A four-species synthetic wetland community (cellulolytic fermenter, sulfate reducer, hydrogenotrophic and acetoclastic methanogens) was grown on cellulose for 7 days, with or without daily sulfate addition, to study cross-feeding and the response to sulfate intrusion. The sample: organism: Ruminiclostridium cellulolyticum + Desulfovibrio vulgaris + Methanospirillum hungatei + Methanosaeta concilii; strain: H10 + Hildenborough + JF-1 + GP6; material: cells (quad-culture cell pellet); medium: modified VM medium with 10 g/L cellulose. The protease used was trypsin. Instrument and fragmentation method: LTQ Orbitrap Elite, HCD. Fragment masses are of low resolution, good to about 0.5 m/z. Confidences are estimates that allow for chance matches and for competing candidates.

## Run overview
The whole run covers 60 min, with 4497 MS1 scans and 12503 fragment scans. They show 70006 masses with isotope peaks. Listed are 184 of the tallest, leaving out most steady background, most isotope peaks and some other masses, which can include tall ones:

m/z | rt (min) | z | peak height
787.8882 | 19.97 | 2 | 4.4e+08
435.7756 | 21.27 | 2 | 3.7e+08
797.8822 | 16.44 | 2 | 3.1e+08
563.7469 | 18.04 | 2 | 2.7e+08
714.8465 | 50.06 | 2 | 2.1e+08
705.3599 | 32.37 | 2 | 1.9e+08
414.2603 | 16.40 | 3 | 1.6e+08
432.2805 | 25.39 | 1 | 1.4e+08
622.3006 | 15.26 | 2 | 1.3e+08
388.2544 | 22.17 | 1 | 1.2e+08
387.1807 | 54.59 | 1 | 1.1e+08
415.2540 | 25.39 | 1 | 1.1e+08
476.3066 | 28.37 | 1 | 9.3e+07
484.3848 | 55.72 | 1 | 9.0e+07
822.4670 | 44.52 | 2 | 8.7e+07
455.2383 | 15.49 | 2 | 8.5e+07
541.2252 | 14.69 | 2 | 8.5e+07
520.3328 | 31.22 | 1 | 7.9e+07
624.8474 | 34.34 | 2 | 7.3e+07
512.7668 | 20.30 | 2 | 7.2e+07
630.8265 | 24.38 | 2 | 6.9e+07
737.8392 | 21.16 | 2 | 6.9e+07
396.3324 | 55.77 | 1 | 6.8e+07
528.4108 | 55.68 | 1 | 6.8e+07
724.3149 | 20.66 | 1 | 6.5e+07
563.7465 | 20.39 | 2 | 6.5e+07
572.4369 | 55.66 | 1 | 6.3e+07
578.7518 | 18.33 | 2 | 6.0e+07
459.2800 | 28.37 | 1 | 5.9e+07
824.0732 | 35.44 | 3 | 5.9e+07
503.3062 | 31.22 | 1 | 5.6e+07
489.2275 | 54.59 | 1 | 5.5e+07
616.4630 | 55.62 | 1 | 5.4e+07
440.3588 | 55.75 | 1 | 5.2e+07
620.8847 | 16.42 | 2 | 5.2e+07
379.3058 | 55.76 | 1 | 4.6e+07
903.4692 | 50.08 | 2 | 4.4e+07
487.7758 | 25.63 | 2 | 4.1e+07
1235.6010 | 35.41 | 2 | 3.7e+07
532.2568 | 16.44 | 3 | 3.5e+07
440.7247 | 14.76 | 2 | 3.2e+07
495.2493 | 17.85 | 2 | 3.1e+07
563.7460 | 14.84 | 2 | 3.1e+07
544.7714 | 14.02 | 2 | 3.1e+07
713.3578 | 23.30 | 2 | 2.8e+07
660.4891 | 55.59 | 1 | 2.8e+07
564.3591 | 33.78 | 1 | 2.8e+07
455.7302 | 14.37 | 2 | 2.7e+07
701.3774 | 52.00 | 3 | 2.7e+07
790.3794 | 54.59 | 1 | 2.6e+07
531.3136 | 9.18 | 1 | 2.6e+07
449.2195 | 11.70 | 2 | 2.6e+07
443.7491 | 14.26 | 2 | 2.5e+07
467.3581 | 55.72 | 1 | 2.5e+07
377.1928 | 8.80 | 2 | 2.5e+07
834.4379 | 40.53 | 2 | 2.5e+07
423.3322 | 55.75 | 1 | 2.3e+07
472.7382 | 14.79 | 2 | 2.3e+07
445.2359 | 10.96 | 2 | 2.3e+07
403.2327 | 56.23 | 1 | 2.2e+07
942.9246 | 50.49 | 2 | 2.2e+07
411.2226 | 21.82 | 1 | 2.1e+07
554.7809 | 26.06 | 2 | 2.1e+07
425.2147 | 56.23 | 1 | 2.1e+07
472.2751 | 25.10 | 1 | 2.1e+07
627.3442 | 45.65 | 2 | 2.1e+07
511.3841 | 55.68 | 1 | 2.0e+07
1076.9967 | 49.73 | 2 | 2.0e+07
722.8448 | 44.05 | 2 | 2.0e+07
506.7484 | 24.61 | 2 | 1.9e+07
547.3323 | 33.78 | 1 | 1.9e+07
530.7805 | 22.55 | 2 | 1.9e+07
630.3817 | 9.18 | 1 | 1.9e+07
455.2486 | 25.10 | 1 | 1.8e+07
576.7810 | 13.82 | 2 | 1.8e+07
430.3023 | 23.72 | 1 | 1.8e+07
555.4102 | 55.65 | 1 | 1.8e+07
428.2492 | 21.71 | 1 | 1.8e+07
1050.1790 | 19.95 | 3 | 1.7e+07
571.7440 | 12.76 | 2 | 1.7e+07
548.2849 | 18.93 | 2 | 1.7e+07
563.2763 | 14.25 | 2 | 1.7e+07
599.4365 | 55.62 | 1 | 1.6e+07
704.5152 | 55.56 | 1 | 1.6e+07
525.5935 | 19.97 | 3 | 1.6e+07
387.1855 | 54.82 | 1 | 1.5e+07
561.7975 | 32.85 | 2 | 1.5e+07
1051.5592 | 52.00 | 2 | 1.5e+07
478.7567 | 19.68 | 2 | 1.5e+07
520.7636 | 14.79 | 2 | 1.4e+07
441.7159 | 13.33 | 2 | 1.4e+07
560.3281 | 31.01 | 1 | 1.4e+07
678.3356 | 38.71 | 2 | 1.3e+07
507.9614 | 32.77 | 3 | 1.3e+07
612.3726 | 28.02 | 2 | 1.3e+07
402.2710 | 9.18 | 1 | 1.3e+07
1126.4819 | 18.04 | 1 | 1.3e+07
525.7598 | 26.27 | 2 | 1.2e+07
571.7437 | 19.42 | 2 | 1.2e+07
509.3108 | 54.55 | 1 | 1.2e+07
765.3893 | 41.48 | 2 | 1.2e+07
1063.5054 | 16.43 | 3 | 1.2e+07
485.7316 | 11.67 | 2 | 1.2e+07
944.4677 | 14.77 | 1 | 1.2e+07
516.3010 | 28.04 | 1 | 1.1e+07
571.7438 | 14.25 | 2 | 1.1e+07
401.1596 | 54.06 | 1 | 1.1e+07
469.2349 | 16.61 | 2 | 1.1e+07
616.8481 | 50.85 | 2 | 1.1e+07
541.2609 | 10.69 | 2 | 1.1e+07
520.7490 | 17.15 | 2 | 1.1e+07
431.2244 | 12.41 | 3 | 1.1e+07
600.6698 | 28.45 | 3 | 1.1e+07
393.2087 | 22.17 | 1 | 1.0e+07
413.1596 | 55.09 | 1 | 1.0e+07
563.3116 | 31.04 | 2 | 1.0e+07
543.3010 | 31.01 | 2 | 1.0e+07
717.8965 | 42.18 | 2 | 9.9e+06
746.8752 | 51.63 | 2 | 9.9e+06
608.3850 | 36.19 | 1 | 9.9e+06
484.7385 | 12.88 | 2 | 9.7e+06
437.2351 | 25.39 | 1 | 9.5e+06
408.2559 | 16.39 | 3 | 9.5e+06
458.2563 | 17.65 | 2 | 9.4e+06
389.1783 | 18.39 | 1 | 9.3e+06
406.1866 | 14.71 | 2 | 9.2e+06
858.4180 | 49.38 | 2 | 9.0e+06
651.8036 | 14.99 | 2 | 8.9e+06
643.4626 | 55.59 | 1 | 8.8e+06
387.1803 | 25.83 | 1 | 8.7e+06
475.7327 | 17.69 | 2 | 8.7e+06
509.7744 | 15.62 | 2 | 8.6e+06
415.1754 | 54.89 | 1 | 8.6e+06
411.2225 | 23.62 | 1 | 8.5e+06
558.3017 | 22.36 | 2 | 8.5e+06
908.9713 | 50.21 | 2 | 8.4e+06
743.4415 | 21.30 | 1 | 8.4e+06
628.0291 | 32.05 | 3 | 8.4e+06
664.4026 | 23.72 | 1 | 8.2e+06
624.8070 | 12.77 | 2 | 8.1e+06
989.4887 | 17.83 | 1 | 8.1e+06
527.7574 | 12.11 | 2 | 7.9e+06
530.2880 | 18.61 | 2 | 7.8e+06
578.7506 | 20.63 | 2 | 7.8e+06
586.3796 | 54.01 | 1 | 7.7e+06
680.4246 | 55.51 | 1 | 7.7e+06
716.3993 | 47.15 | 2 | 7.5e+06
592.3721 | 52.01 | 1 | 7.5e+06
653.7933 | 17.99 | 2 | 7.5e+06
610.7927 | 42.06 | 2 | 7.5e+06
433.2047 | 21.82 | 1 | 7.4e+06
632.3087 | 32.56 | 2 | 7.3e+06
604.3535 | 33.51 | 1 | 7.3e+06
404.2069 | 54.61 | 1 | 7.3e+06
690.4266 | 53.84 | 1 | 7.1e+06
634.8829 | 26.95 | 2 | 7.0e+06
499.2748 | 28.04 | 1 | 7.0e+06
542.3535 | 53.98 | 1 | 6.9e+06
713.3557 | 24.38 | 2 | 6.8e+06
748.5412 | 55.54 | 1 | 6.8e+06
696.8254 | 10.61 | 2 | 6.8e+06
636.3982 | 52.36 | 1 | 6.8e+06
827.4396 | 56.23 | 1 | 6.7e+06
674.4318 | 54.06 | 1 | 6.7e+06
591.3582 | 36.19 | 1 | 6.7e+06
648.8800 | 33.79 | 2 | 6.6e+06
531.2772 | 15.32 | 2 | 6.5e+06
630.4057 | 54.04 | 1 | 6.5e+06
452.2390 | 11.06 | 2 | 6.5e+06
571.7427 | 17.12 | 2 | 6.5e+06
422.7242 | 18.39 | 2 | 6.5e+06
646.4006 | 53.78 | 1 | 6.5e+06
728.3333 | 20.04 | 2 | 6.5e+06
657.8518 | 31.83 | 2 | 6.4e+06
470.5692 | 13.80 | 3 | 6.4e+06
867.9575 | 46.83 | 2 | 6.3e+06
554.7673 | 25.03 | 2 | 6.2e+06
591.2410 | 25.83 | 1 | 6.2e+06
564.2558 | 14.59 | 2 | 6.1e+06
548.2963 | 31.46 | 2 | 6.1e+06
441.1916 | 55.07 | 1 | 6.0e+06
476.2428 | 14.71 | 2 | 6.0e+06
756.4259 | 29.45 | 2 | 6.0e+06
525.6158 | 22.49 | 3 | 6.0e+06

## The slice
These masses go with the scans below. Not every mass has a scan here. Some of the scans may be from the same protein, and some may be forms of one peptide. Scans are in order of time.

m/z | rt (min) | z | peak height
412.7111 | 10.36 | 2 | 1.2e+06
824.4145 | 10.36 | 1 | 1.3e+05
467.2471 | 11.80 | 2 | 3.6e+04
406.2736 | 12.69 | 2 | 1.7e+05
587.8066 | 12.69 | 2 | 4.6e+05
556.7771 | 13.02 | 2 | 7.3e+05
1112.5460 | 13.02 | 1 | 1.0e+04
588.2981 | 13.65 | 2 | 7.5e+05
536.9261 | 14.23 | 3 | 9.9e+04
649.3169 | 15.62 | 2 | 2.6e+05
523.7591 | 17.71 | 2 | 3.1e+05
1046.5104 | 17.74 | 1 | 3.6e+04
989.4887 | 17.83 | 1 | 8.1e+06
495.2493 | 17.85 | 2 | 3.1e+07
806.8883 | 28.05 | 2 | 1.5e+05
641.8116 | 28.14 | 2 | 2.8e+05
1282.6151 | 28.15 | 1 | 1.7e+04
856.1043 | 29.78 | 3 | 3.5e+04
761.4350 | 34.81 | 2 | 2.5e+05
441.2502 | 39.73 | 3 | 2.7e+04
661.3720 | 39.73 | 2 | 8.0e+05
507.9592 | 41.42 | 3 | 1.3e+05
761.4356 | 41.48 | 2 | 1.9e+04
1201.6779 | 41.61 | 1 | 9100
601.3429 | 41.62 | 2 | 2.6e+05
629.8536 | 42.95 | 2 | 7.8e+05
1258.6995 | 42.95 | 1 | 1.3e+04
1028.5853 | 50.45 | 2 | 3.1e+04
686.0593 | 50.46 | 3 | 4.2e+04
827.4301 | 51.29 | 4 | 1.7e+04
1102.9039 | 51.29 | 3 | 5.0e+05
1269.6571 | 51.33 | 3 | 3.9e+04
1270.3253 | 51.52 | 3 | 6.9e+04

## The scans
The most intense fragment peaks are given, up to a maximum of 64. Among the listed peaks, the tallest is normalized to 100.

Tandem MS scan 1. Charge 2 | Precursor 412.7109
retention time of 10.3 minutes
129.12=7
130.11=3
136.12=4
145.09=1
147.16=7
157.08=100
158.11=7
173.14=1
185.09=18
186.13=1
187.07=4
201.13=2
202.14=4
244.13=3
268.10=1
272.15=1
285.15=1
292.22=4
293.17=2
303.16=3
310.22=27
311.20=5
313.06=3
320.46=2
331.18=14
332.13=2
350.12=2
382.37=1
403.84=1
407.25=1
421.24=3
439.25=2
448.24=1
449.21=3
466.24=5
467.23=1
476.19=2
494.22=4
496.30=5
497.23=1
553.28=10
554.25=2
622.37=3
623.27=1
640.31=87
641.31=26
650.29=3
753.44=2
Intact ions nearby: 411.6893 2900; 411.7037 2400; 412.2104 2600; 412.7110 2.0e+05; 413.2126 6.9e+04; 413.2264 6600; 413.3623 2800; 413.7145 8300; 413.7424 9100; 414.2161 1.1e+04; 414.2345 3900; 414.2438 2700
Rank 1: AISGGEYK 99%
Peak labels:
129.12  y1-H2O
136.12  immonium Y
147.16  y1
157.08  a2
185.09  b2
244.13  a3
292.22  y2-H2O
310.22  y2
421.24  y3-H2O
439.25  y3
496.30  y4
553.28  y5
554.25  y5 13C
622.37  y6-H2O
640.31  y6
641.31  y6 13C
753.44  y7

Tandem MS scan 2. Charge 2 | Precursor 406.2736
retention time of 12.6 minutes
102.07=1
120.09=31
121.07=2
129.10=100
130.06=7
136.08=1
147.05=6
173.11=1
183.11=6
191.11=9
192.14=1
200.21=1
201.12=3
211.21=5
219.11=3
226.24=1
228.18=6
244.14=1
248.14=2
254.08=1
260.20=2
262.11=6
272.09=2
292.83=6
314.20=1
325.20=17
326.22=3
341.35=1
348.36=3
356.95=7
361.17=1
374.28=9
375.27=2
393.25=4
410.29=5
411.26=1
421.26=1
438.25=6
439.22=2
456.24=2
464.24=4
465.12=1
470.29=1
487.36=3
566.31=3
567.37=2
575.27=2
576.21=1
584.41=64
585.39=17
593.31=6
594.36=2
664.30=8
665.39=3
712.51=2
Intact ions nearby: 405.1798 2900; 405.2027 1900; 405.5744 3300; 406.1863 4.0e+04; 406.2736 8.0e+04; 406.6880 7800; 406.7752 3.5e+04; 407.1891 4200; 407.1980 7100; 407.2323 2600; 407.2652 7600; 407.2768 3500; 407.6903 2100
Rank 1: VKPLNLK 99%
Peak labels:
129.10  y1-H2O
147.05  y1
211.21  b2-NH3
228.18  b2
292.83  y5^2+
325.20  b3
374.28  y3
375.27  y3 13C
410.29  a4
438.25  b4
439.22  b4 13C
487.36  y4
584.41  y5
585.39  y5 13C

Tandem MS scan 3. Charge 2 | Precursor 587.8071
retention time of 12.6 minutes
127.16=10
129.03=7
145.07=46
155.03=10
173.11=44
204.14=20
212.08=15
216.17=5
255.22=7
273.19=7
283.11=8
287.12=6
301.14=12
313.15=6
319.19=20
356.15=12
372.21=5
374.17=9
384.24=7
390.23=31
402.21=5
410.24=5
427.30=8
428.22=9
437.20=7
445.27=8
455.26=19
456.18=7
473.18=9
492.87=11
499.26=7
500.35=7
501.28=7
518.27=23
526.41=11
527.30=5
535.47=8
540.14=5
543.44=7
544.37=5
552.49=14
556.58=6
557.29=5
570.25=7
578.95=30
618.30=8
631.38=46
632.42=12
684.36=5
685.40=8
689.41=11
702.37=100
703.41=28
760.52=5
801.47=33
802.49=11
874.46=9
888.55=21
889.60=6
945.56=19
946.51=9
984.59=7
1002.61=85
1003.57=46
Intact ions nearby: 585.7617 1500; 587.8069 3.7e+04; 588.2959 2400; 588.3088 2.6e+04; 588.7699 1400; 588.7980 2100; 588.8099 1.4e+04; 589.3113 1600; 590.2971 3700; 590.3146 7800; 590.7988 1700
Rank 1: ATGGSVALQADGK 99%
Peak labels:
129.03  y1-H2O
145.07  a2
155.03  b2-H2O
173.11  b2
204.14  y2
212.08  b3-H2O
287.12  b4
301.14  y3-H2O
319.19  y3
356.15  b5-H2O
372.21  y4-H2O
374.17  b5
390.23  y4
455.26  b6-H2O
456.18  b6-H2O 13C
473.18  b6
492.87  y11-H2O^2+
500.35  y5-H2O
518.27  y5
552.49  y12^2+
578.95  parent-H2O^2+
631.38  y6
632.42  y6 13C
684.36  y7-H2O
685.40  y7-NH3
702.37  y7
703.41  y7 13C
801.47  y8
802.49  y8 13C
888.55  y9
889.60  y9 13C
945.56  y10
946.51  y10 13C
984.59  y11-H2O
1002.61  y11
1003.57  y11 13C

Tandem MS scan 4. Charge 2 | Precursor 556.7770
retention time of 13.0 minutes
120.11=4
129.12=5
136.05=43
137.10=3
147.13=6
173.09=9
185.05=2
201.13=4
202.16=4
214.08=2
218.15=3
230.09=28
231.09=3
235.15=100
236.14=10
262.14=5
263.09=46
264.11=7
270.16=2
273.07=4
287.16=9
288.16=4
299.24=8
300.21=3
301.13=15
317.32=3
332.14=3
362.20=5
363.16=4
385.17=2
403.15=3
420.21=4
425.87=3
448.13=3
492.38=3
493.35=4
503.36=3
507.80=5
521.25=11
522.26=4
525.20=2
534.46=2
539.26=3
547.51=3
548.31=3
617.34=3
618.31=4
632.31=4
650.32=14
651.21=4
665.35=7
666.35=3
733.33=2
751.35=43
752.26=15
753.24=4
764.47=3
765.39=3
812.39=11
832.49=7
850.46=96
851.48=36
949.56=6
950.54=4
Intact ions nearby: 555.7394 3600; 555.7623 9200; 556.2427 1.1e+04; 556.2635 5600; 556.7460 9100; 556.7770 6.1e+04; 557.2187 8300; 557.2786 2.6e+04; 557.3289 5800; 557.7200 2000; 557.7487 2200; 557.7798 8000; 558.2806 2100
Rank 1: YVVTEGTTDK 99%
Peak labels:
129.12  y1-H2O
147.13  y1
235.15  a2
262.14  y2
263.09  b2
362.20  b3
363.16  y3
521.25  y5
522.26  y5 13C
650.32  y6
651.21  y6 13C
751.35  y7
752.26  y7 13C
832.49  y8-H2O
850.46  y8
949.56  y9
950.54  y9 13C

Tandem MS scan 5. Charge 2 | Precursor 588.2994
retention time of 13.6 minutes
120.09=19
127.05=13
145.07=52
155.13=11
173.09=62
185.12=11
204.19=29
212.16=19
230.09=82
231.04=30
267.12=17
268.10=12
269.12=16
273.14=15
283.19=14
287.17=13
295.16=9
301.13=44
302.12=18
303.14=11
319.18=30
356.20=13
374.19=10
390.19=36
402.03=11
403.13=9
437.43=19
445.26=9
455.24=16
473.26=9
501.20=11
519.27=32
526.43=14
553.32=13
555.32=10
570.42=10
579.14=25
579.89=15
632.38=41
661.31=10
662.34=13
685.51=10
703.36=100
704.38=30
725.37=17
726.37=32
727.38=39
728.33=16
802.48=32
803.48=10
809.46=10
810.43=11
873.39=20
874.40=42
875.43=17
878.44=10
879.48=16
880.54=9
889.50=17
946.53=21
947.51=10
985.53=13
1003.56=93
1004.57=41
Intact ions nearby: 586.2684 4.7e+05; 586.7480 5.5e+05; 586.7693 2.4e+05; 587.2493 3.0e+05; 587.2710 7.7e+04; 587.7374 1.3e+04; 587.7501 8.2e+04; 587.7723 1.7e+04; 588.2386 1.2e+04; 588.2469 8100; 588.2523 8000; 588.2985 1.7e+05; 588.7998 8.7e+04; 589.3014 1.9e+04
Relative to scan 3, the neutral mass is about 0.98 Da heavier. Shared peaks include scan 3's b2, b4, b5, b6, y2, y3 and y4.
Rank 1: ATGGSVALQ[+0.9840]ADGK 99%
Peak labels:
145.07  a2
155.13  b2-H2O
173.09  b2
204.19  y2
212.16  b3-H2O
230.09  b3
269.12  b4-H2O
287.17  b4
301.13  y3-H2O
319.18  y3
356.20  b5-H2O
374.19  b5
390.19  y4
445.26  y9^2+ or a6
455.24  b6-H2O
473.26  b6
519.27  y5
632.38  y6
703.36  y7
704.38  y7 13C
802.48  y8
803.48  y8 13C
889.50  y9
946.53  y10
947.51  y10 13C
985.53  y11-H2O
1003.56  y11
1004.57  y11 13C

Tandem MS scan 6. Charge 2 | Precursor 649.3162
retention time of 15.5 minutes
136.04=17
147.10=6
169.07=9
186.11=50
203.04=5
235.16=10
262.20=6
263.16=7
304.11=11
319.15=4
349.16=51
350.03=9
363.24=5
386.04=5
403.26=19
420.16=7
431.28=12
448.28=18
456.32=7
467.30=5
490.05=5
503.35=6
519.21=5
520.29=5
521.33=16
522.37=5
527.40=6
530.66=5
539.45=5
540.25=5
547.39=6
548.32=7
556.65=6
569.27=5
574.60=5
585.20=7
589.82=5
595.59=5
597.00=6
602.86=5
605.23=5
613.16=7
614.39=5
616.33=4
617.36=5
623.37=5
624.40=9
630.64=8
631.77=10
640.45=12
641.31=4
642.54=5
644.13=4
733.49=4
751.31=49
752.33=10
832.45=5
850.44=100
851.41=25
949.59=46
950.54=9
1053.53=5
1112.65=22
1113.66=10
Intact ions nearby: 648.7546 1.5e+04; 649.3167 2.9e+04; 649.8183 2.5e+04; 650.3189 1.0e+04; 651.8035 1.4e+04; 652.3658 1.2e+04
Relative to scan 4, the neutral mass is about 185.08 Da heavier. The peaks in common include that scan's y1, y2, y3, y5, y7, y8 and y9. Shifted by that mass: that scan's b2 to 448.28 (b4 here), b3 to 547.39 (b5 here).
Rank 1: ANYVVTEGTTDK 99%
Peak labels:
136.04  immonium Y
147.10  y1
169.07  b2-NH3
186.11  b2
262.20  y2
349.16  b3
350.03  b3 13C
363.24  y3
431.28  b4-NH3
448.28  b4
503.35  y5-H2O
521.33  y5
522.37  y5 13C
547.39  b5
640.45  parent-H2O^2+
751.31  y7
752.33  y7 13C
832.45  y8-H2O
850.44  y8
851.41  y8 13C
949.59  y9
950.54  y9 13C
1112.65  y10
1113.66  y10 13C

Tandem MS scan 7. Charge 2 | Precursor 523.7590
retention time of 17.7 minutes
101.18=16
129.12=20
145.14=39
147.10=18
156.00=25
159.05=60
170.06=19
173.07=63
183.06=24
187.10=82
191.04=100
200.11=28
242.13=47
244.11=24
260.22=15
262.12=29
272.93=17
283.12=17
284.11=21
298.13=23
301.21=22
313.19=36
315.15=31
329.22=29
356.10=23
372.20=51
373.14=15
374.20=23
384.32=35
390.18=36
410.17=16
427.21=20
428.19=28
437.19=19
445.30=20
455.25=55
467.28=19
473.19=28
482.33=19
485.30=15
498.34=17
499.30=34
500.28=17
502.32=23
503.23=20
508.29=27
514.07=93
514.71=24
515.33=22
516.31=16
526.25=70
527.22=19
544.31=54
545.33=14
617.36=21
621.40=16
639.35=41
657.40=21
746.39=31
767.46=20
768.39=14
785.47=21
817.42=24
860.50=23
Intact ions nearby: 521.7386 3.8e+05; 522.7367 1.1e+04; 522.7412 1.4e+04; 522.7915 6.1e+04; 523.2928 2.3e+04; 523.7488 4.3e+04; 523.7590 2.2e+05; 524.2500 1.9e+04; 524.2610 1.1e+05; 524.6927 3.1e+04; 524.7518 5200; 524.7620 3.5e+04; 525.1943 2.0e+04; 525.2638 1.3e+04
Relative to scan 3, this peptide measures about 128.10 Da lighter. The peaks in common include scan 3's b2, b5 and b6. Moved by the same mass: scan 3's y3 to 191.04 (y2 here), y4 to 262.12 (y3 here), y5 to 390.18 (y4 here), y6 to 503.23 (y5 here), y10 to 817.42 (y9 here).
Rank 1: ATGGSVALQADG 99%
Peak labels:
145.14  a2
173.07  b2
191.04  y2
244.11  y3-H2O
262.12  y3
356.10  b5-H2O
374.20  b5
390.18  y4
455.25  b6-H2O
473.19  b6
503.23  y5
514.71  parent-H2O^2+
526.25  b7-H2O
527.22  b7-H2O 13C
544.31  b7
545.33  b7 13C
639.35  b8-H2O
657.40  b8
767.46  b9-H2O
785.47  b9
817.42  y9

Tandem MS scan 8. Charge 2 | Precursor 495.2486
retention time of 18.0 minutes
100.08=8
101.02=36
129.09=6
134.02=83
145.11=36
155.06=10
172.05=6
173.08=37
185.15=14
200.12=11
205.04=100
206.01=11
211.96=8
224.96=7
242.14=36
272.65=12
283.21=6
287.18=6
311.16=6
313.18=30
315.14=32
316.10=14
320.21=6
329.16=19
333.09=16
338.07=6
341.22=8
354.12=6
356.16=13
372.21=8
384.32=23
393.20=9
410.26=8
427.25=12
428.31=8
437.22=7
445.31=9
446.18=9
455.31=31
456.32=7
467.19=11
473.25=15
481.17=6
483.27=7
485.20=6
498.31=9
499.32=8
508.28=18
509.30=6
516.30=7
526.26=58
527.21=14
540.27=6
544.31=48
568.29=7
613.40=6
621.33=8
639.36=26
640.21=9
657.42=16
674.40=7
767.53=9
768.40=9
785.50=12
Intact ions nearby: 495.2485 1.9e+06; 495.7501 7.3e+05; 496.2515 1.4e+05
Compared with scan 7, the neutral mass is about 57.02 Da lighter. Shared peaks include that scan's b2, b6, b7, b8 and b9. Shifted by that mass: scan 7's y2 to 134.02 (y1 here), y3 to 205.04 (y2 here), y4 to 333.09 (y3 here), y5 to 446.18 (y4 here).
Rank 1: ATGGSVALQAD 99%
Peak labels:
134.02  y1
145.11  a2
155.06  b2-H2O
173.08  b2
205.04  y2
287.18  b4
315.14  y3-H2O
333.09  y3
356.16  b5-H2O
446.18  y4
455.31  b6-H2O
456.32  b6-H2O 13C
473.25  b6
516.30  a7
526.26  b7-H2O
527.21  b7-H2O 13C
544.31  b7
639.36  b8-H2O
640.21  b8-H2O 13C
657.42  b8
768.40  b9-NH3
785.50  b9

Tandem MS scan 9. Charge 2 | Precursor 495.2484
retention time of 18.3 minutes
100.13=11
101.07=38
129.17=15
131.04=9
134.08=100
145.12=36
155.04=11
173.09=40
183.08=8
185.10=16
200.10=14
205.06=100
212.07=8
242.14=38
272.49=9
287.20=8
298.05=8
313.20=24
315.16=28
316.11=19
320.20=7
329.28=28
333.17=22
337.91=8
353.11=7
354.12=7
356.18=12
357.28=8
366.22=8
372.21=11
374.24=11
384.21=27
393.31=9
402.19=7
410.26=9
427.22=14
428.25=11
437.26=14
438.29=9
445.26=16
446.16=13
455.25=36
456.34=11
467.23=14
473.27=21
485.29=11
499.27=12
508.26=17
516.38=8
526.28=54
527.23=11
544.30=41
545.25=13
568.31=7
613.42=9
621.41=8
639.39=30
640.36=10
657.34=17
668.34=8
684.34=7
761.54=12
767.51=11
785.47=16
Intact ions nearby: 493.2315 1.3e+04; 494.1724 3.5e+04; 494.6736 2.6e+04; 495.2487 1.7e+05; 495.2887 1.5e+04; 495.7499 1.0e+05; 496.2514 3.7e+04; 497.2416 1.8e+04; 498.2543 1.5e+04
Same precursor as scan 8 and at about the same time. Recurring here: scan 8's b4, b6, b7, b8, b9, y1, y2 and y3.
Rank 1: ATGGSVALQAD 99%
Peak labels:
134.08  y1
145.12  a2
155.04  b2-H2O
173.09  b2
205.06  y2
212.07  b3-H2O
287.20  b4
315.16  y3-H2O
333.17  y3
356.18  b5-H2O
374.24  b5
455.25  b6-H2O
456.34  b6-H2O 13C
473.27  b6
499.27  y5-H2O
526.28  b7-H2O
527.23  b7-H2O 13C
544.30  b7
545.25  b7 13C
639.39  b8-H2O
640.36  b8-H2O 13C
657.34  b8
767.51  b9-H2O
785.47  b9

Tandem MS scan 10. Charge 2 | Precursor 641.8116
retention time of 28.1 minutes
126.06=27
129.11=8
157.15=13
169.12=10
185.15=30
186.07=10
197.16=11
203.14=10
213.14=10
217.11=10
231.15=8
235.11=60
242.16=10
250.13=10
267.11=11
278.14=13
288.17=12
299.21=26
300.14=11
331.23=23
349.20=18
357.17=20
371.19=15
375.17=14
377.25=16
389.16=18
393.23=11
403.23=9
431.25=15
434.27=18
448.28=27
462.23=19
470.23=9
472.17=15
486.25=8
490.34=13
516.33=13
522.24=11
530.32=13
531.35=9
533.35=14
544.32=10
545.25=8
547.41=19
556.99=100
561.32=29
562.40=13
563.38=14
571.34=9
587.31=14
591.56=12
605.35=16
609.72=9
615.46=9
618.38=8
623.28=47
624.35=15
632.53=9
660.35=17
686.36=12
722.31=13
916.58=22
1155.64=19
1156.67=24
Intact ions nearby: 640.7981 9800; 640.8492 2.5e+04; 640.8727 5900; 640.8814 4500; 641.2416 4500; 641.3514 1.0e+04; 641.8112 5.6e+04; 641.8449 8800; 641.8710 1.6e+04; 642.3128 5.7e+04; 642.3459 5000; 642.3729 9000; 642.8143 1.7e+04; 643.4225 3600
Rank 1: IANYVVTEGTTD 99%
Peak labels:
157.15  a2
185.15  b2
217.11  y2-H2O
235.11  y2
299.21  b3
375.17  y4-H2O
393.23  y4
434.27  a4
462.23  b4
522.24  y5
533.35  a5
544.32  b5-NH3
561.32  b5
562.40  b5 13C
623.28  y6
624.35  y6 13C
660.35  b6
722.31  y7

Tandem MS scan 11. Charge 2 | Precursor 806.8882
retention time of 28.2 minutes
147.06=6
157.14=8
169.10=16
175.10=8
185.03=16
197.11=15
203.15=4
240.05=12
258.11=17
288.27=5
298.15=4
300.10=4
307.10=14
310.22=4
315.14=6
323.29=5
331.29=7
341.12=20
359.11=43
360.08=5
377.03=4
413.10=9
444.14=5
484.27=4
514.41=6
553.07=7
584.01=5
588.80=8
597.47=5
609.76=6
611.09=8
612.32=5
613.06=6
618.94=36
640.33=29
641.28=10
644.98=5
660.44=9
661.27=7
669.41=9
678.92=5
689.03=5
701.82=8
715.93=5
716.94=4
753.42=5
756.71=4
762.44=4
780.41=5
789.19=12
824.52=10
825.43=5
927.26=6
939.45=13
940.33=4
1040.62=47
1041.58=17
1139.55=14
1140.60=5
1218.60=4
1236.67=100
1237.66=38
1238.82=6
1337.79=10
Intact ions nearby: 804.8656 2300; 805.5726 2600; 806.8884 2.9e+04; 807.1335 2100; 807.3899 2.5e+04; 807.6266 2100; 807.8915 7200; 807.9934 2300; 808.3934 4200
Relative to scan 1, this peptide measures about 788.35 Da heavier. Shared peaks include scan 1's y2, y6 and y7.
Rank 1: SSTTPVTDAISGGEYK 99%
Peak labels:
157.14  b2-H2O
175.10  b2
258.11  b3-H2O
310.22  y2
359.11  b4-H2O
360.08  b4-H2O 13C
377.03  b4
413.10  y8^2+
618.94  y12^2+
640.33  y6
641.28  y6 13C
660.44  y13-H2O^2+
669.41  y13^2+
753.42  y7
789.19  b8
824.52  y8
825.43  y8 13C
939.45  y9
940.33  y9 13C
1040.62  y10
1041.58  y10 13C
1139.55  y11
1140.60  y11 13C
1218.60  y12-H2O
1236.67  y12
1237.66  y12 13C
1337.79  y13

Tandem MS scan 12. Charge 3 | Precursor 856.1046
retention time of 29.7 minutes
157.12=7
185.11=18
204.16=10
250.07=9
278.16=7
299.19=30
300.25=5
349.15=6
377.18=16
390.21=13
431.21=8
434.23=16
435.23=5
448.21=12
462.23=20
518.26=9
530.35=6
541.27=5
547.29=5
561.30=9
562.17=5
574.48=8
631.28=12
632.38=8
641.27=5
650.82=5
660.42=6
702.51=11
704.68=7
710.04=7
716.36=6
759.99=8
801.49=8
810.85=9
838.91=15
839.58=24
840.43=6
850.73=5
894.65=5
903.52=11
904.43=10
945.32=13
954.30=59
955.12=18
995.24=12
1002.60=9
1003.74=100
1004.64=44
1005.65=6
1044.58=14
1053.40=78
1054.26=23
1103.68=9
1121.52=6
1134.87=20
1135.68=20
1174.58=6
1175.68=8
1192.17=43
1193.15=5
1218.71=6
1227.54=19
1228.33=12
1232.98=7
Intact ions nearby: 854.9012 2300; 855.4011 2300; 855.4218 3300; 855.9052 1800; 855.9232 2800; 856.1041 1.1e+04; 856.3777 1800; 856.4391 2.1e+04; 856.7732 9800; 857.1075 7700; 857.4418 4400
Relative to scan 10, the neutral mass is about 1283.68 Da heavier. The peaks in common include that scan's b2, b3, b4, b5 and b6.
Rank 1: IANYVVTEGTTDKATGGSVALQADGK 99%
Peak labels:
157.12  a2
185.11  b2
204.16  y2
299.19  b3
390.21  y4
434.23  a4
462.23  b4
518.26  y5
561.30  b5
631.28  y6
660.42  b6
702.51  y7 or y22^3+
759.99  y16^2+
801.49  y8
838.91  y18^2+
903.52  y19^2+
954.30  y20^2+
1002.60  y11
1003.74  y21^2+
1053.40  y22^2+
1103.68  y12
1134.87  y23^2+
1174.58  y13
1227.54  y25^2+

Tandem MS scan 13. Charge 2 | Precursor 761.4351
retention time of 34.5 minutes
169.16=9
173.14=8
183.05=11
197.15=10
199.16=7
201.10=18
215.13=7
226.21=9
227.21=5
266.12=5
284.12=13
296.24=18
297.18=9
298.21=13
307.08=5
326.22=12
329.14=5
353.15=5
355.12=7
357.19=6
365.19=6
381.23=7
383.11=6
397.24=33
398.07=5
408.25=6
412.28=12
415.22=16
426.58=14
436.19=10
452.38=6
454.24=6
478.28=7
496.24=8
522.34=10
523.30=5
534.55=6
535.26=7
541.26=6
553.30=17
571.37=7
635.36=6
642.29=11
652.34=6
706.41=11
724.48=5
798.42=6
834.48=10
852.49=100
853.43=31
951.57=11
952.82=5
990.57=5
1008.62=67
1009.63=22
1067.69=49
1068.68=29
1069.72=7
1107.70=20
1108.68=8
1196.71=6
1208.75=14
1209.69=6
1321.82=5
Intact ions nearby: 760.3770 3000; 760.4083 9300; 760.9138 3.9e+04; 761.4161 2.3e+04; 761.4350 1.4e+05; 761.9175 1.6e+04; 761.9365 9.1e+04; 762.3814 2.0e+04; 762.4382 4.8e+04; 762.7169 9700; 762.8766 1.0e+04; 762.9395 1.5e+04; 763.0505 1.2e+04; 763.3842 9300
Rank 1: VTLTVGVPLTEGAHK 99%
Peak labels:
173.14  a2
183.05  b2-H2O
201.10  b2
266.12  y2-H2O
284.12  y2
296.24  b3-H2O
355.12  y3
397.24  b4-H2O
398.07  b4-H2O 13C
412.28  y4
415.22  b4
496.24  b5-H2O
541.26  y5
553.30  b6-H2O
571.37  b6
642.29  y6
834.48  y8-H2O
852.49  y8
853.43  y8 13C
951.57  y9
990.57  y10-H2O
1008.62  y10
1009.63  y10 13C
1107.70  y11
1108.68  y11 13C
1208.75  y12
1209.69  y12 13C
1321.82  y13

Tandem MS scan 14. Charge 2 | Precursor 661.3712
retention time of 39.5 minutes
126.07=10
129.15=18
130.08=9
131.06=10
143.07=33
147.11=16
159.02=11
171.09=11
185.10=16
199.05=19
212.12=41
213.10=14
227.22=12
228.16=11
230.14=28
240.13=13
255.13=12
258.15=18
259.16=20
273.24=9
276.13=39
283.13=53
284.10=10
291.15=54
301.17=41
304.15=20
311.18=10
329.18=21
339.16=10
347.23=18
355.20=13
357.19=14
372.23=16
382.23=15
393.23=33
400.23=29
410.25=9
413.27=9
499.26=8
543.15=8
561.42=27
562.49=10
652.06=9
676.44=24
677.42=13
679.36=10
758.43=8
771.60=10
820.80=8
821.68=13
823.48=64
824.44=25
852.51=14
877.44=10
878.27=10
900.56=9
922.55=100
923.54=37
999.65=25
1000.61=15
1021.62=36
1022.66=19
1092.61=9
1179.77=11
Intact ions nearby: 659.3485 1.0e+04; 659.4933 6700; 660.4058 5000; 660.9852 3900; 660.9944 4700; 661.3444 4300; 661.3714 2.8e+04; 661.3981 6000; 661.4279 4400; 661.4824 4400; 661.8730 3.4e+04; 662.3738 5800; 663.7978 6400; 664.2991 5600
Rank 1: AASAVVFDTLTVK 99%
Peak labels:
129.15  y1-H2O
143.07  b2
147.11  y1
212.12  b3-H2O
230.14  b3
273.24  a4
283.13  b4-H2O
301.17  b4
347.23  y3
372.23  a5
382.23  b5-H2O
400.23  b5
499.26  b6
561.42  y5
562.49  y5 13C
676.44  y6
677.42  y6 13C
823.48  y7
824.44  y7 13C
922.55  y8
923.54  y8 13C
1021.62  y9
1022.66  y9 13C
1092.61  y10
1179.77  y11

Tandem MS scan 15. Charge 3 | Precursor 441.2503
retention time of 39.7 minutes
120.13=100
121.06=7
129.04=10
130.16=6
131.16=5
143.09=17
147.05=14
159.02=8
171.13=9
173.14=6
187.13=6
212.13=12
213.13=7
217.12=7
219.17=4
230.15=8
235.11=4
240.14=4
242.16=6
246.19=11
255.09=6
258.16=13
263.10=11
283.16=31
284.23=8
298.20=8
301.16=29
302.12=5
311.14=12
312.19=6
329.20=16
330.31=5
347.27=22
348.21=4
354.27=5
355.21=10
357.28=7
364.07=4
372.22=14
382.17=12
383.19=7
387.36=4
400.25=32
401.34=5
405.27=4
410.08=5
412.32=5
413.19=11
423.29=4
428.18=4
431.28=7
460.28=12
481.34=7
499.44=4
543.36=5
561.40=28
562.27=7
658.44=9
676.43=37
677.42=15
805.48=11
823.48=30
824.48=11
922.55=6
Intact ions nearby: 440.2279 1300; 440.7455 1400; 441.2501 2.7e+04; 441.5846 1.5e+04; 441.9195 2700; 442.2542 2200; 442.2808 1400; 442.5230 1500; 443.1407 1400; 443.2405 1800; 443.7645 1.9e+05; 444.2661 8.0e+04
Same neutral mass as scan 14, at another charge and at about the same time. Recurring here: that scan's b5, b6, y1, y3, y5, y6, y7 and y8.
Rank 1: AASAVVFDTLTVK 99%
Peak labels:
120.13  immonium F
129.04  y1-H2O
143.09  b2
147.05  y1
212.13  b3-H2O
230.15  b3
246.19  y2
283.16  b4-H2O
301.16  b4
329.20  y3-H2O
347.27  y3
372.22  a5 or b8-H2O^2+
382.17  b5-H2O
400.25  b5
401.34  b5 13C
412.32  y7^2+
460.28  y4
481.34  b6-H2O
499.44  b6
543.36  y5-H2O
561.40  y5
562.27  y5 13C
676.43  y6
677.42  y6 13C
805.48  y7-H2O
823.48  y7
824.48  y7 13C
922.55  y8

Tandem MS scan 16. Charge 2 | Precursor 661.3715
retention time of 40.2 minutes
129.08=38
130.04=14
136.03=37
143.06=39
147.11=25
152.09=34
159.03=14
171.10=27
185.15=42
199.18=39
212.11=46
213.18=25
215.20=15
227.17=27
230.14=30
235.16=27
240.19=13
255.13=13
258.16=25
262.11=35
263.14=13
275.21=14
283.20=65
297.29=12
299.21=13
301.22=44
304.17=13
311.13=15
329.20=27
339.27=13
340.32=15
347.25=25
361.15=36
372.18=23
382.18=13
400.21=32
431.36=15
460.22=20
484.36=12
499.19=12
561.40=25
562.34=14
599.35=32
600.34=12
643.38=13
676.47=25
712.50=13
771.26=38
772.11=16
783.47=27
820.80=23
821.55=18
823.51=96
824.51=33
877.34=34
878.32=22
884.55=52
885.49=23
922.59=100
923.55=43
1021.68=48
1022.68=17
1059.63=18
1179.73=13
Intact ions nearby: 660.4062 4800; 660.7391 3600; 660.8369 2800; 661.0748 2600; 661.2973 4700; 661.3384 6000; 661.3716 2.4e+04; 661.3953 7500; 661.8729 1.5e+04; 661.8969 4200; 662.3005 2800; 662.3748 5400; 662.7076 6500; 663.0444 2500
The same precursor as scan 14. Shared peaks include scan 14's y1, y3, y5, y6, y7, y8, y9 and y11.
Rank 1: AASAVVFDTLTVK 99%
Peak labels:
129.08  y1-H2O
143.06  b2
147.11  y1
212.11  b3-H2O
230.14  b3
283.20  b4-H2O
301.22  b4
347.25  y3
372.18  a5
382.18  b5-H2O
400.21  b5
460.22  y4
499.19  b6
561.40  y5
676.47  y6
823.51  y7
824.51  y7 13C
922.59  y8
923.55  y8 13C
1021.68  y9
1022.68  y9 13C
1179.73  y11

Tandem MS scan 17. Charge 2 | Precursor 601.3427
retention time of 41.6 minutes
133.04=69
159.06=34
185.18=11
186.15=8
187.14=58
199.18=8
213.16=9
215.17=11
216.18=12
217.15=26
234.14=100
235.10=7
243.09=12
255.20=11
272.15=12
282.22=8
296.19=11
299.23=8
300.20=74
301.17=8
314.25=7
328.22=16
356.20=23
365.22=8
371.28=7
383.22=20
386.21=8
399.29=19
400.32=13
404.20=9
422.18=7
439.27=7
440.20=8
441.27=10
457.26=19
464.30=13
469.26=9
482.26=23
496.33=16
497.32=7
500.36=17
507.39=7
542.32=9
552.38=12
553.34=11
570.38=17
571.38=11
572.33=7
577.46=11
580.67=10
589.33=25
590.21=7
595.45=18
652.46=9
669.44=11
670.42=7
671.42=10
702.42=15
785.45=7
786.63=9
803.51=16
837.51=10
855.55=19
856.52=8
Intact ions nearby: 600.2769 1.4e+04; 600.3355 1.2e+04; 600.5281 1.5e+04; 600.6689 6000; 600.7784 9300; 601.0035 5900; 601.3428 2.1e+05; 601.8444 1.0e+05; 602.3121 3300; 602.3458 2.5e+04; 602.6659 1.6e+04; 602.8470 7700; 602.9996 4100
Rank 1: SVIVTLGQGITN 99%
Peak labels:
133.04  y1
159.06  a2
187.14  b2
216.18  y2-H2O
217.15  y2-NH3
234.14  y2
272.15  a3
282.22  b3-H2O
300.20  b3
371.28  a4
386.21  y4-H2O
399.29  b4
404.20  y4
482.26  b5-H2O
500.36  b5
589.33  y6
590.21  y6 13C
595.45  b6-H2O
652.46  b7-H2O
670.42  b7
702.42  y7
785.45  y8-H2O
803.51  y8
837.51  b9-H2O
855.55  b9
856.52  b9 13C

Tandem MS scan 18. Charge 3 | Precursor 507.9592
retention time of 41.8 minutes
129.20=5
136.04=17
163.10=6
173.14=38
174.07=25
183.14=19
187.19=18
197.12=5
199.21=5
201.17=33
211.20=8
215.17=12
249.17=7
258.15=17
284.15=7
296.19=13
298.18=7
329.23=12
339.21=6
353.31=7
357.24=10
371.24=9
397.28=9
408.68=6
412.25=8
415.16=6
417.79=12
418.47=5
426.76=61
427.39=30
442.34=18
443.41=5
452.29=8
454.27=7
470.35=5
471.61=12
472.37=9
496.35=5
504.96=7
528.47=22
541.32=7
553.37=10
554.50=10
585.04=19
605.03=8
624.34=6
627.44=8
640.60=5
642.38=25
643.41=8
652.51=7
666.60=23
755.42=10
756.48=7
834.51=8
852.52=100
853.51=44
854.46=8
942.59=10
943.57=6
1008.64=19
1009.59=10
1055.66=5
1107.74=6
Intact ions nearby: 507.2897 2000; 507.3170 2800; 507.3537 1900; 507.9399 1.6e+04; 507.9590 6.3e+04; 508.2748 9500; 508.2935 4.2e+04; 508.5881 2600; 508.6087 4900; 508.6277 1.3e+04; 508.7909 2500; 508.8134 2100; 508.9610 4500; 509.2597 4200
The same neutral mass as scan 13, in a different charge state, but 7 min later. The peaks in common include that scan's b4, y2, y4, y5, y6, y8, y10 and y11.
Rank 1: VTLTVGVPLTEGAHK 99%
Peak labels:
129.20  y1-H2O
173.14  a2
183.14  b2-H2O
201.17  b2
284.15  y2
296.19  b3-H2O
397.28  b4-H2O
412.25  y4
415.16  b4
417.79  y8-H2O^2+
426.76  y8^2+
504.96  y10^2+
541.32  y5
553.37  b6-H2O
605.03  y12^2+
624.34  y6-H2O
642.38  y6
643.41  y6 13C
755.42  y7
834.51  y8-H2O
852.52  y8
853.51  y8 13C
1008.64  y10
1009.59  y10 13C
1107.74  y11

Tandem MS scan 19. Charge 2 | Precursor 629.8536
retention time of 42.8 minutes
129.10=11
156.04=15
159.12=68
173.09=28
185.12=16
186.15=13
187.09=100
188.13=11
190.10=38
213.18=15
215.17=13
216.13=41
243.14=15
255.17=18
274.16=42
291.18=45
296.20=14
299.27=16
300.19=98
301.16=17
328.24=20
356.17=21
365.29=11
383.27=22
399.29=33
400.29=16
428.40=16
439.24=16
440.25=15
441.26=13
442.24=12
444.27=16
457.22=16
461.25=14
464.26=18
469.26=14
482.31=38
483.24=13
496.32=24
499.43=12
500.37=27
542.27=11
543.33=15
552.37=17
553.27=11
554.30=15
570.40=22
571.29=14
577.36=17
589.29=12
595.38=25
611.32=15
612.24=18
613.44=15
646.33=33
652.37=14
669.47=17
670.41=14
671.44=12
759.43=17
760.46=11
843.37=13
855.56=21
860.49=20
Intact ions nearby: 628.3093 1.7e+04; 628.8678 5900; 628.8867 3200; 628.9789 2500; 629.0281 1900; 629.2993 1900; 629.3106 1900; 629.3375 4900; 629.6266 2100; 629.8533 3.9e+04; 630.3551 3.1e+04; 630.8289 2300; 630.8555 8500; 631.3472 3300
Against scan 17, this peptide measures about 57.02 Da heavier. Recurring here: scan 17's b2, b3, b4, b5 and b9. Shifted by that mass: scan 17's y1 to 190.10 (y2 here), y2 to 291.18 (y3 here), y4 to 461.25 (y5 here), y6 to 646.33 (y7 here), y7 to 759.43 (y8 here).
Rank 1: SVIVTLGQGITNG 99%
Peak labels:
159.12  a2
173.09  y2-NH3
187.09  b2
190.10  y2
274.16  y3-NH3
291.18  y3
300.19  b3
399.29  b4
444.27  y5-NH3
461.25  y5
482.31  b5-H2O
483.24  b5-H2O 13C
500.37  b5
589.29  y6
595.38  b6-H2O
646.33  y7
759.43  y8
760.46  y8 13C
855.56  b9
860.49  y9

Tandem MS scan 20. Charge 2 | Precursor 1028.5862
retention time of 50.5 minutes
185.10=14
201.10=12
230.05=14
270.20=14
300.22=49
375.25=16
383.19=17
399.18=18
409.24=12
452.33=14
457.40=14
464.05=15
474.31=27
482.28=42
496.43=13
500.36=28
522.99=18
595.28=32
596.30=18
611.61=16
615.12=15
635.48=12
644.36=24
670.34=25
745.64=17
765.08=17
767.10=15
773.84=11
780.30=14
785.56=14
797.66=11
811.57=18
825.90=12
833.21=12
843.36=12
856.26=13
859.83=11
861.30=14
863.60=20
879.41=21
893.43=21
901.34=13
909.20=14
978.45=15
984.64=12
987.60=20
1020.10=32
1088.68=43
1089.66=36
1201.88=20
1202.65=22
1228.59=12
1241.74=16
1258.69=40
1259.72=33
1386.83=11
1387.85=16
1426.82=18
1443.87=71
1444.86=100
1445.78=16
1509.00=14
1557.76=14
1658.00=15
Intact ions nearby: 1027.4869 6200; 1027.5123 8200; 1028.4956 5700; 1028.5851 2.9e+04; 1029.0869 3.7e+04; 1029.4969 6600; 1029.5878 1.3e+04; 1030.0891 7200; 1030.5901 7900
Relative to scan 19, the neutral mass is about 797.47 Da heavier. Shared peaks include scan 19's b3, b4 and b5. Moved by the same mass: scan 19's y2 to 987.60 (y10 here), y3 to 1088.68 (y11 here), y5 to 1258.69 (y13 here), y6 to 1386.83 (y14 here), y7 to 1443.87 (y15 here).
Rank 1: SVIVTLGQGITNGATAVVEVK 99%
Peak labels:
300.22  b3
375.25  y3
399.18  b4
474.31  y4
482.28  b5-H2O
500.36  b5
595.28  b6-H2O
644.36  y6
670.34  b7
745.64  y7
780.30  b8-H2O
987.60  y10
1088.68  y11
1089.66  y11 13C
1201.88  y12
1241.74  y13-NH3
1258.69  y13
1259.72  y13 13C
1386.83  y14
1426.82  y15-NH3
1443.87  y15
1658.00  y17

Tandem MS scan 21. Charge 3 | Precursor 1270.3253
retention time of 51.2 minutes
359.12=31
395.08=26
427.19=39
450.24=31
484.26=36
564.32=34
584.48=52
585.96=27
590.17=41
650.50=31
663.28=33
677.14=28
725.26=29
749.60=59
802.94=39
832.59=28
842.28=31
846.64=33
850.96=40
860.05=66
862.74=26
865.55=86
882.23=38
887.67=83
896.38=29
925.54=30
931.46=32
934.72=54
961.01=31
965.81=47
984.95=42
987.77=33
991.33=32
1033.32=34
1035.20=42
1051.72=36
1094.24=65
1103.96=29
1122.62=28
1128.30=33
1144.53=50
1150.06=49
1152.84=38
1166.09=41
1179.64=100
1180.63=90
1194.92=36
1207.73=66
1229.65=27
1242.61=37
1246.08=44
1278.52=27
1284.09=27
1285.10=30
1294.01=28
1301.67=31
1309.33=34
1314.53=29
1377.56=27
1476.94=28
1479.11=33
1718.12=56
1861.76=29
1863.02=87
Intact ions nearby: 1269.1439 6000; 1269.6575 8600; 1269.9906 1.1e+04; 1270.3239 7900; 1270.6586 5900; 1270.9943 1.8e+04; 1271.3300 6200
Rank 1: SDAVKFEDSTVPTVLGVTVSGPNTLTVEYSEPVQLK as its M+2 isotope 60%; else anything else 40%
Peak labels:
584.48  y5
1094.24  b22^2+
1166.09  y22^2+
1179.64  b11
1180.63  b11 13C
1314.53  y25^2+
1377.56  b13
1476.94  b14
1718.12  y15 or y32^2+
1861.76  y17

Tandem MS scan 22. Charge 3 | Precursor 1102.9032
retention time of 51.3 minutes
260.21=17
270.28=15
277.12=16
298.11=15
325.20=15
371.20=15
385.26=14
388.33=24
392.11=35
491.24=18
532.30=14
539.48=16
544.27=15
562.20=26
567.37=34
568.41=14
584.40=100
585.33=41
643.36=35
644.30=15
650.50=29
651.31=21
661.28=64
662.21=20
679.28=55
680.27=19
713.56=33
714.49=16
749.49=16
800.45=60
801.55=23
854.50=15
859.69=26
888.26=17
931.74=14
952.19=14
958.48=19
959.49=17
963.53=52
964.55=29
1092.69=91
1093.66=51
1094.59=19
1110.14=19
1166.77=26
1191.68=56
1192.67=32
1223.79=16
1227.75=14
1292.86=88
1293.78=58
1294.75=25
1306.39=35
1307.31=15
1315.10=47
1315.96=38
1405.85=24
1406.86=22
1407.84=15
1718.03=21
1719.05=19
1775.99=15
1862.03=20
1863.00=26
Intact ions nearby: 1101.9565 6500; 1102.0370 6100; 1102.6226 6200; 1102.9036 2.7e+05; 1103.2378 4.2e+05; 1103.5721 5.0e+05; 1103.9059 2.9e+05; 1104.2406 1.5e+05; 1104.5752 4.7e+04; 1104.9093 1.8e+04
Rank 1: FEDSTVPTVLGVTVSGPNTLTVEYSEPVQLK 99%
Peak labels:
260.21  y2
277.12  b2
371.20  y3-NH3
388.33  y3
392.11  b3
562.20  b5-H2O
567.37  y5-NH3
568.41  y5-NH3 13C
584.40  y5
585.33  y5 13C
661.28  b6-H2O
662.21  b6-H2O 13C
679.28  b6
680.27  b6 13C
713.56  y6
714.49  y6 13C
800.45  y7
801.55  y7 13C
859.69  y15^2+
888.26  y16^2+
931.74  y17^2+
958.48  b9-H2O
963.53  y8
964.55  y8 13C
1092.69  y9
1093.66  y9 13C
1191.68  y10
1192.67  y10 13C
1292.86  y11
1293.78  y11 13C
1315.10  y25^2+
1405.85  y12
1406.86  y12 13C
1718.03  y15
1719.05  y15 13C
1862.03  y17
1863.00  y17 13C

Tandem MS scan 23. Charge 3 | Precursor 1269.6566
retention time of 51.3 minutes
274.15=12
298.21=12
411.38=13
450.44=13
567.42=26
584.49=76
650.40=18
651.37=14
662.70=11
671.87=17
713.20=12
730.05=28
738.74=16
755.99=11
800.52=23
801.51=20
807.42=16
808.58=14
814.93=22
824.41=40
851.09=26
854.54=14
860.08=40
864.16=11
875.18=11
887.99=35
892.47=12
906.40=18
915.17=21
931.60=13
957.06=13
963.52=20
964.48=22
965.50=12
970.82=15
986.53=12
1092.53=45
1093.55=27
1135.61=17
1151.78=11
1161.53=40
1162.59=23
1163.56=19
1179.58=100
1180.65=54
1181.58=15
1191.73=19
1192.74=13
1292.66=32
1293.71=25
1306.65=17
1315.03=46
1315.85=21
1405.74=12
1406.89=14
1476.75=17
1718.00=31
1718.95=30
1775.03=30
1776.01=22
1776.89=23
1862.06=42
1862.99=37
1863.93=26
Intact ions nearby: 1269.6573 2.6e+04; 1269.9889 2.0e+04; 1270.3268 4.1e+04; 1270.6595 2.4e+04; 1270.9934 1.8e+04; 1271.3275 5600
Compared with scan 22, this peptide measures about 500.26 Da heavier. Recurring here: scan 22's y10, y11, y12, y15, y16^2+, y17, y17^2+ and y25^2+. Shifted by that mass: that scan's b3 to 892.47 (b8 here), b6 to 1179.58 (b11 here).
Rank 1: SDAVKFEDSTVPTVLGVTVSGPNTLTVEYSEPVQLK 90%
Peak labels:
274.15  b3
567.42  y5-NH3
584.49  y5
800.52  y7
824.41  b16^2+
887.99  y16^2+
892.47  b8
915.17  b18-H2O^2+
931.60  y17^2+
963.52  y8
1092.53  y9
1093.55  y9 13C
1161.53  b11-H2O
1179.58  b11
1180.65  b11 13C
1191.73  y10
1192.74  y10 13C
1292.66  y11
1293.71  y11 13C
1315.03  y25^2+
1405.74  y12
1476.75  b14
1718.00  y15
1718.95  y15 13C
1775.03  y16
1776.01  y16 13C
1862.06  y17
1862.99  y17 13C

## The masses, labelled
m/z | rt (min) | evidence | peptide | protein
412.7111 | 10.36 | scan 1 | AISGGEYK | SLH domain-containing protein (B8I1Q1)
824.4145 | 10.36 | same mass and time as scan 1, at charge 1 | AISGGEYK | SLH domain-containing protein (B8I1Q1)
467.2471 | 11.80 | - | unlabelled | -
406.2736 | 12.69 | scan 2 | VKPLNLK | SLH domain-containing protein (B8I1Q1)
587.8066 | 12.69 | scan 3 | ATGGSVALQADGK | SLH domain-containing protein (B8I1Q1)
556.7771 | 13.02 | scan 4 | YVVTEGTTDK | SLH domain-containing protein (B8I1Q1)
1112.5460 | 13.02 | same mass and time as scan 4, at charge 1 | YVVTEGTTDK | SLH domain-containing protein (B8I1Q1)
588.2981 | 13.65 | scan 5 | ATGGSVALQ[+0.9840]ADGK | SLH domain-containing protein (B8I1Q1)
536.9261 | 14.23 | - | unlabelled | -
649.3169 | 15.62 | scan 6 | ANYVVTEGTTDK | SLH domain-containing protein (B8I1Q1)
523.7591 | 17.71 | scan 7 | ATGGSVALQADG | SLH domain-containing protein (B8I1Q1)
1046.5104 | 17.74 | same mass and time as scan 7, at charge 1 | ATGGSVALQADG | SLH domain-containing protein (B8I1Q1)
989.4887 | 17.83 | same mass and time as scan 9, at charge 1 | ATGGSVALQAD | SLH domain-containing protein (B8I1Q1)
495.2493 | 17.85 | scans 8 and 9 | ATGGSVALQAD | SLH domain-containing protein (B8I1Q1)
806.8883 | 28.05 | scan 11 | SSTTPVTDAISGGEYK | SLH domain-containing protein (B8I1Q1)
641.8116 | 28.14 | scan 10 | IANYVVTEGTTD | SLH domain-containing protein (B8I1Q1)
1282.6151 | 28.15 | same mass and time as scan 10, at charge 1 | IANYVVTEGTTD | SLH domain-containing protein (B8I1Q1)
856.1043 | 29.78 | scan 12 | IANYVVTEGTTDKATGGSVALQADGK | SLH domain-containing protein (B8I1Q1)
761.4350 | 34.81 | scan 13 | VTLTVGVPLTEGAHK | SLH domain-containing protein (B8I1Q1)
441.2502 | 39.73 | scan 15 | AASAVVFDTLTVK | SLH domain-containing protein (B8I1Q1)
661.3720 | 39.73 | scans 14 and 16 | AASAVVFDTLTVK | SLH domain-containing protein (B8I1Q1)
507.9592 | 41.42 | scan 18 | VTLTVGVPLTEGAHK | SLH domain-containing protein (B8I1Q1)
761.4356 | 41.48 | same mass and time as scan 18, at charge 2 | VTLTVGVPLTEGAHK | SLH domain-containing protein (B8I1Q1)
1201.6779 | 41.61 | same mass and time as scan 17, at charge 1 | SVIVTLGQGITN | SLH domain-containing protein (B8I1Q1)
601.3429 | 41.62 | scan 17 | SVIVTLGQGITN | SLH domain-containing protein (B8I1Q1)
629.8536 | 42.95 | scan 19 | SVIVTLGQGITNG | SLH domain-containing protein (B8I1Q1)
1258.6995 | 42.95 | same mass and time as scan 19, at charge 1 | SVIVTLGQGITNG | SLH domain-containing protein (B8I1Q1)
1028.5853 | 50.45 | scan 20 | SVIVTLGQGITNGATAVVEVK | SLH domain-containing protein (B8I1Q1)
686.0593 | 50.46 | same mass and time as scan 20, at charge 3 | SVIVTLGQGITNGATAVVEVK | SLH domain-containing protein (B8I1Q1)
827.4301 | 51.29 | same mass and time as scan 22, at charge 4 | FEDSTVPTVLGVTVSGPNTLTVEYSEPVQLK | SLH domain-containing protein (B8I1Q1)
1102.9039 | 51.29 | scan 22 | FEDSTVPTVLGVTVSGPNTLTVEYSEPVQLK | SLH domain-containing protein (B8I1Q1)
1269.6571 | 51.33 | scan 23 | SDAVKFEDSTVPTVLGVTVSGPNTLTVEYSEPVQLK | SLH domain-containing protein (B8I1Q1)
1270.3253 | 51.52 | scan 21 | SDAVKFEDSTVPTVLGVTVSGPNTLTVEYSEPVQLK as its M+2 isotope (uncertain) | SLH domain-containing protein (B8I1Q1), if the peptide is right

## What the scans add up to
- Scans 1, 2, 3, 4, 5, 6, 7, 8, 9, 10, 11, 12, 13, 14, 15, 16, 17, 18, 19, 20, 22 and 23: 17 peptides of SLH domain-containing protein (Ccel_3398, B8I1Q1). These scans cover residues 181-193, 233-239, 257-303, 310-361 and 379-393 of its 974 residues. Scan 21 may belong here too.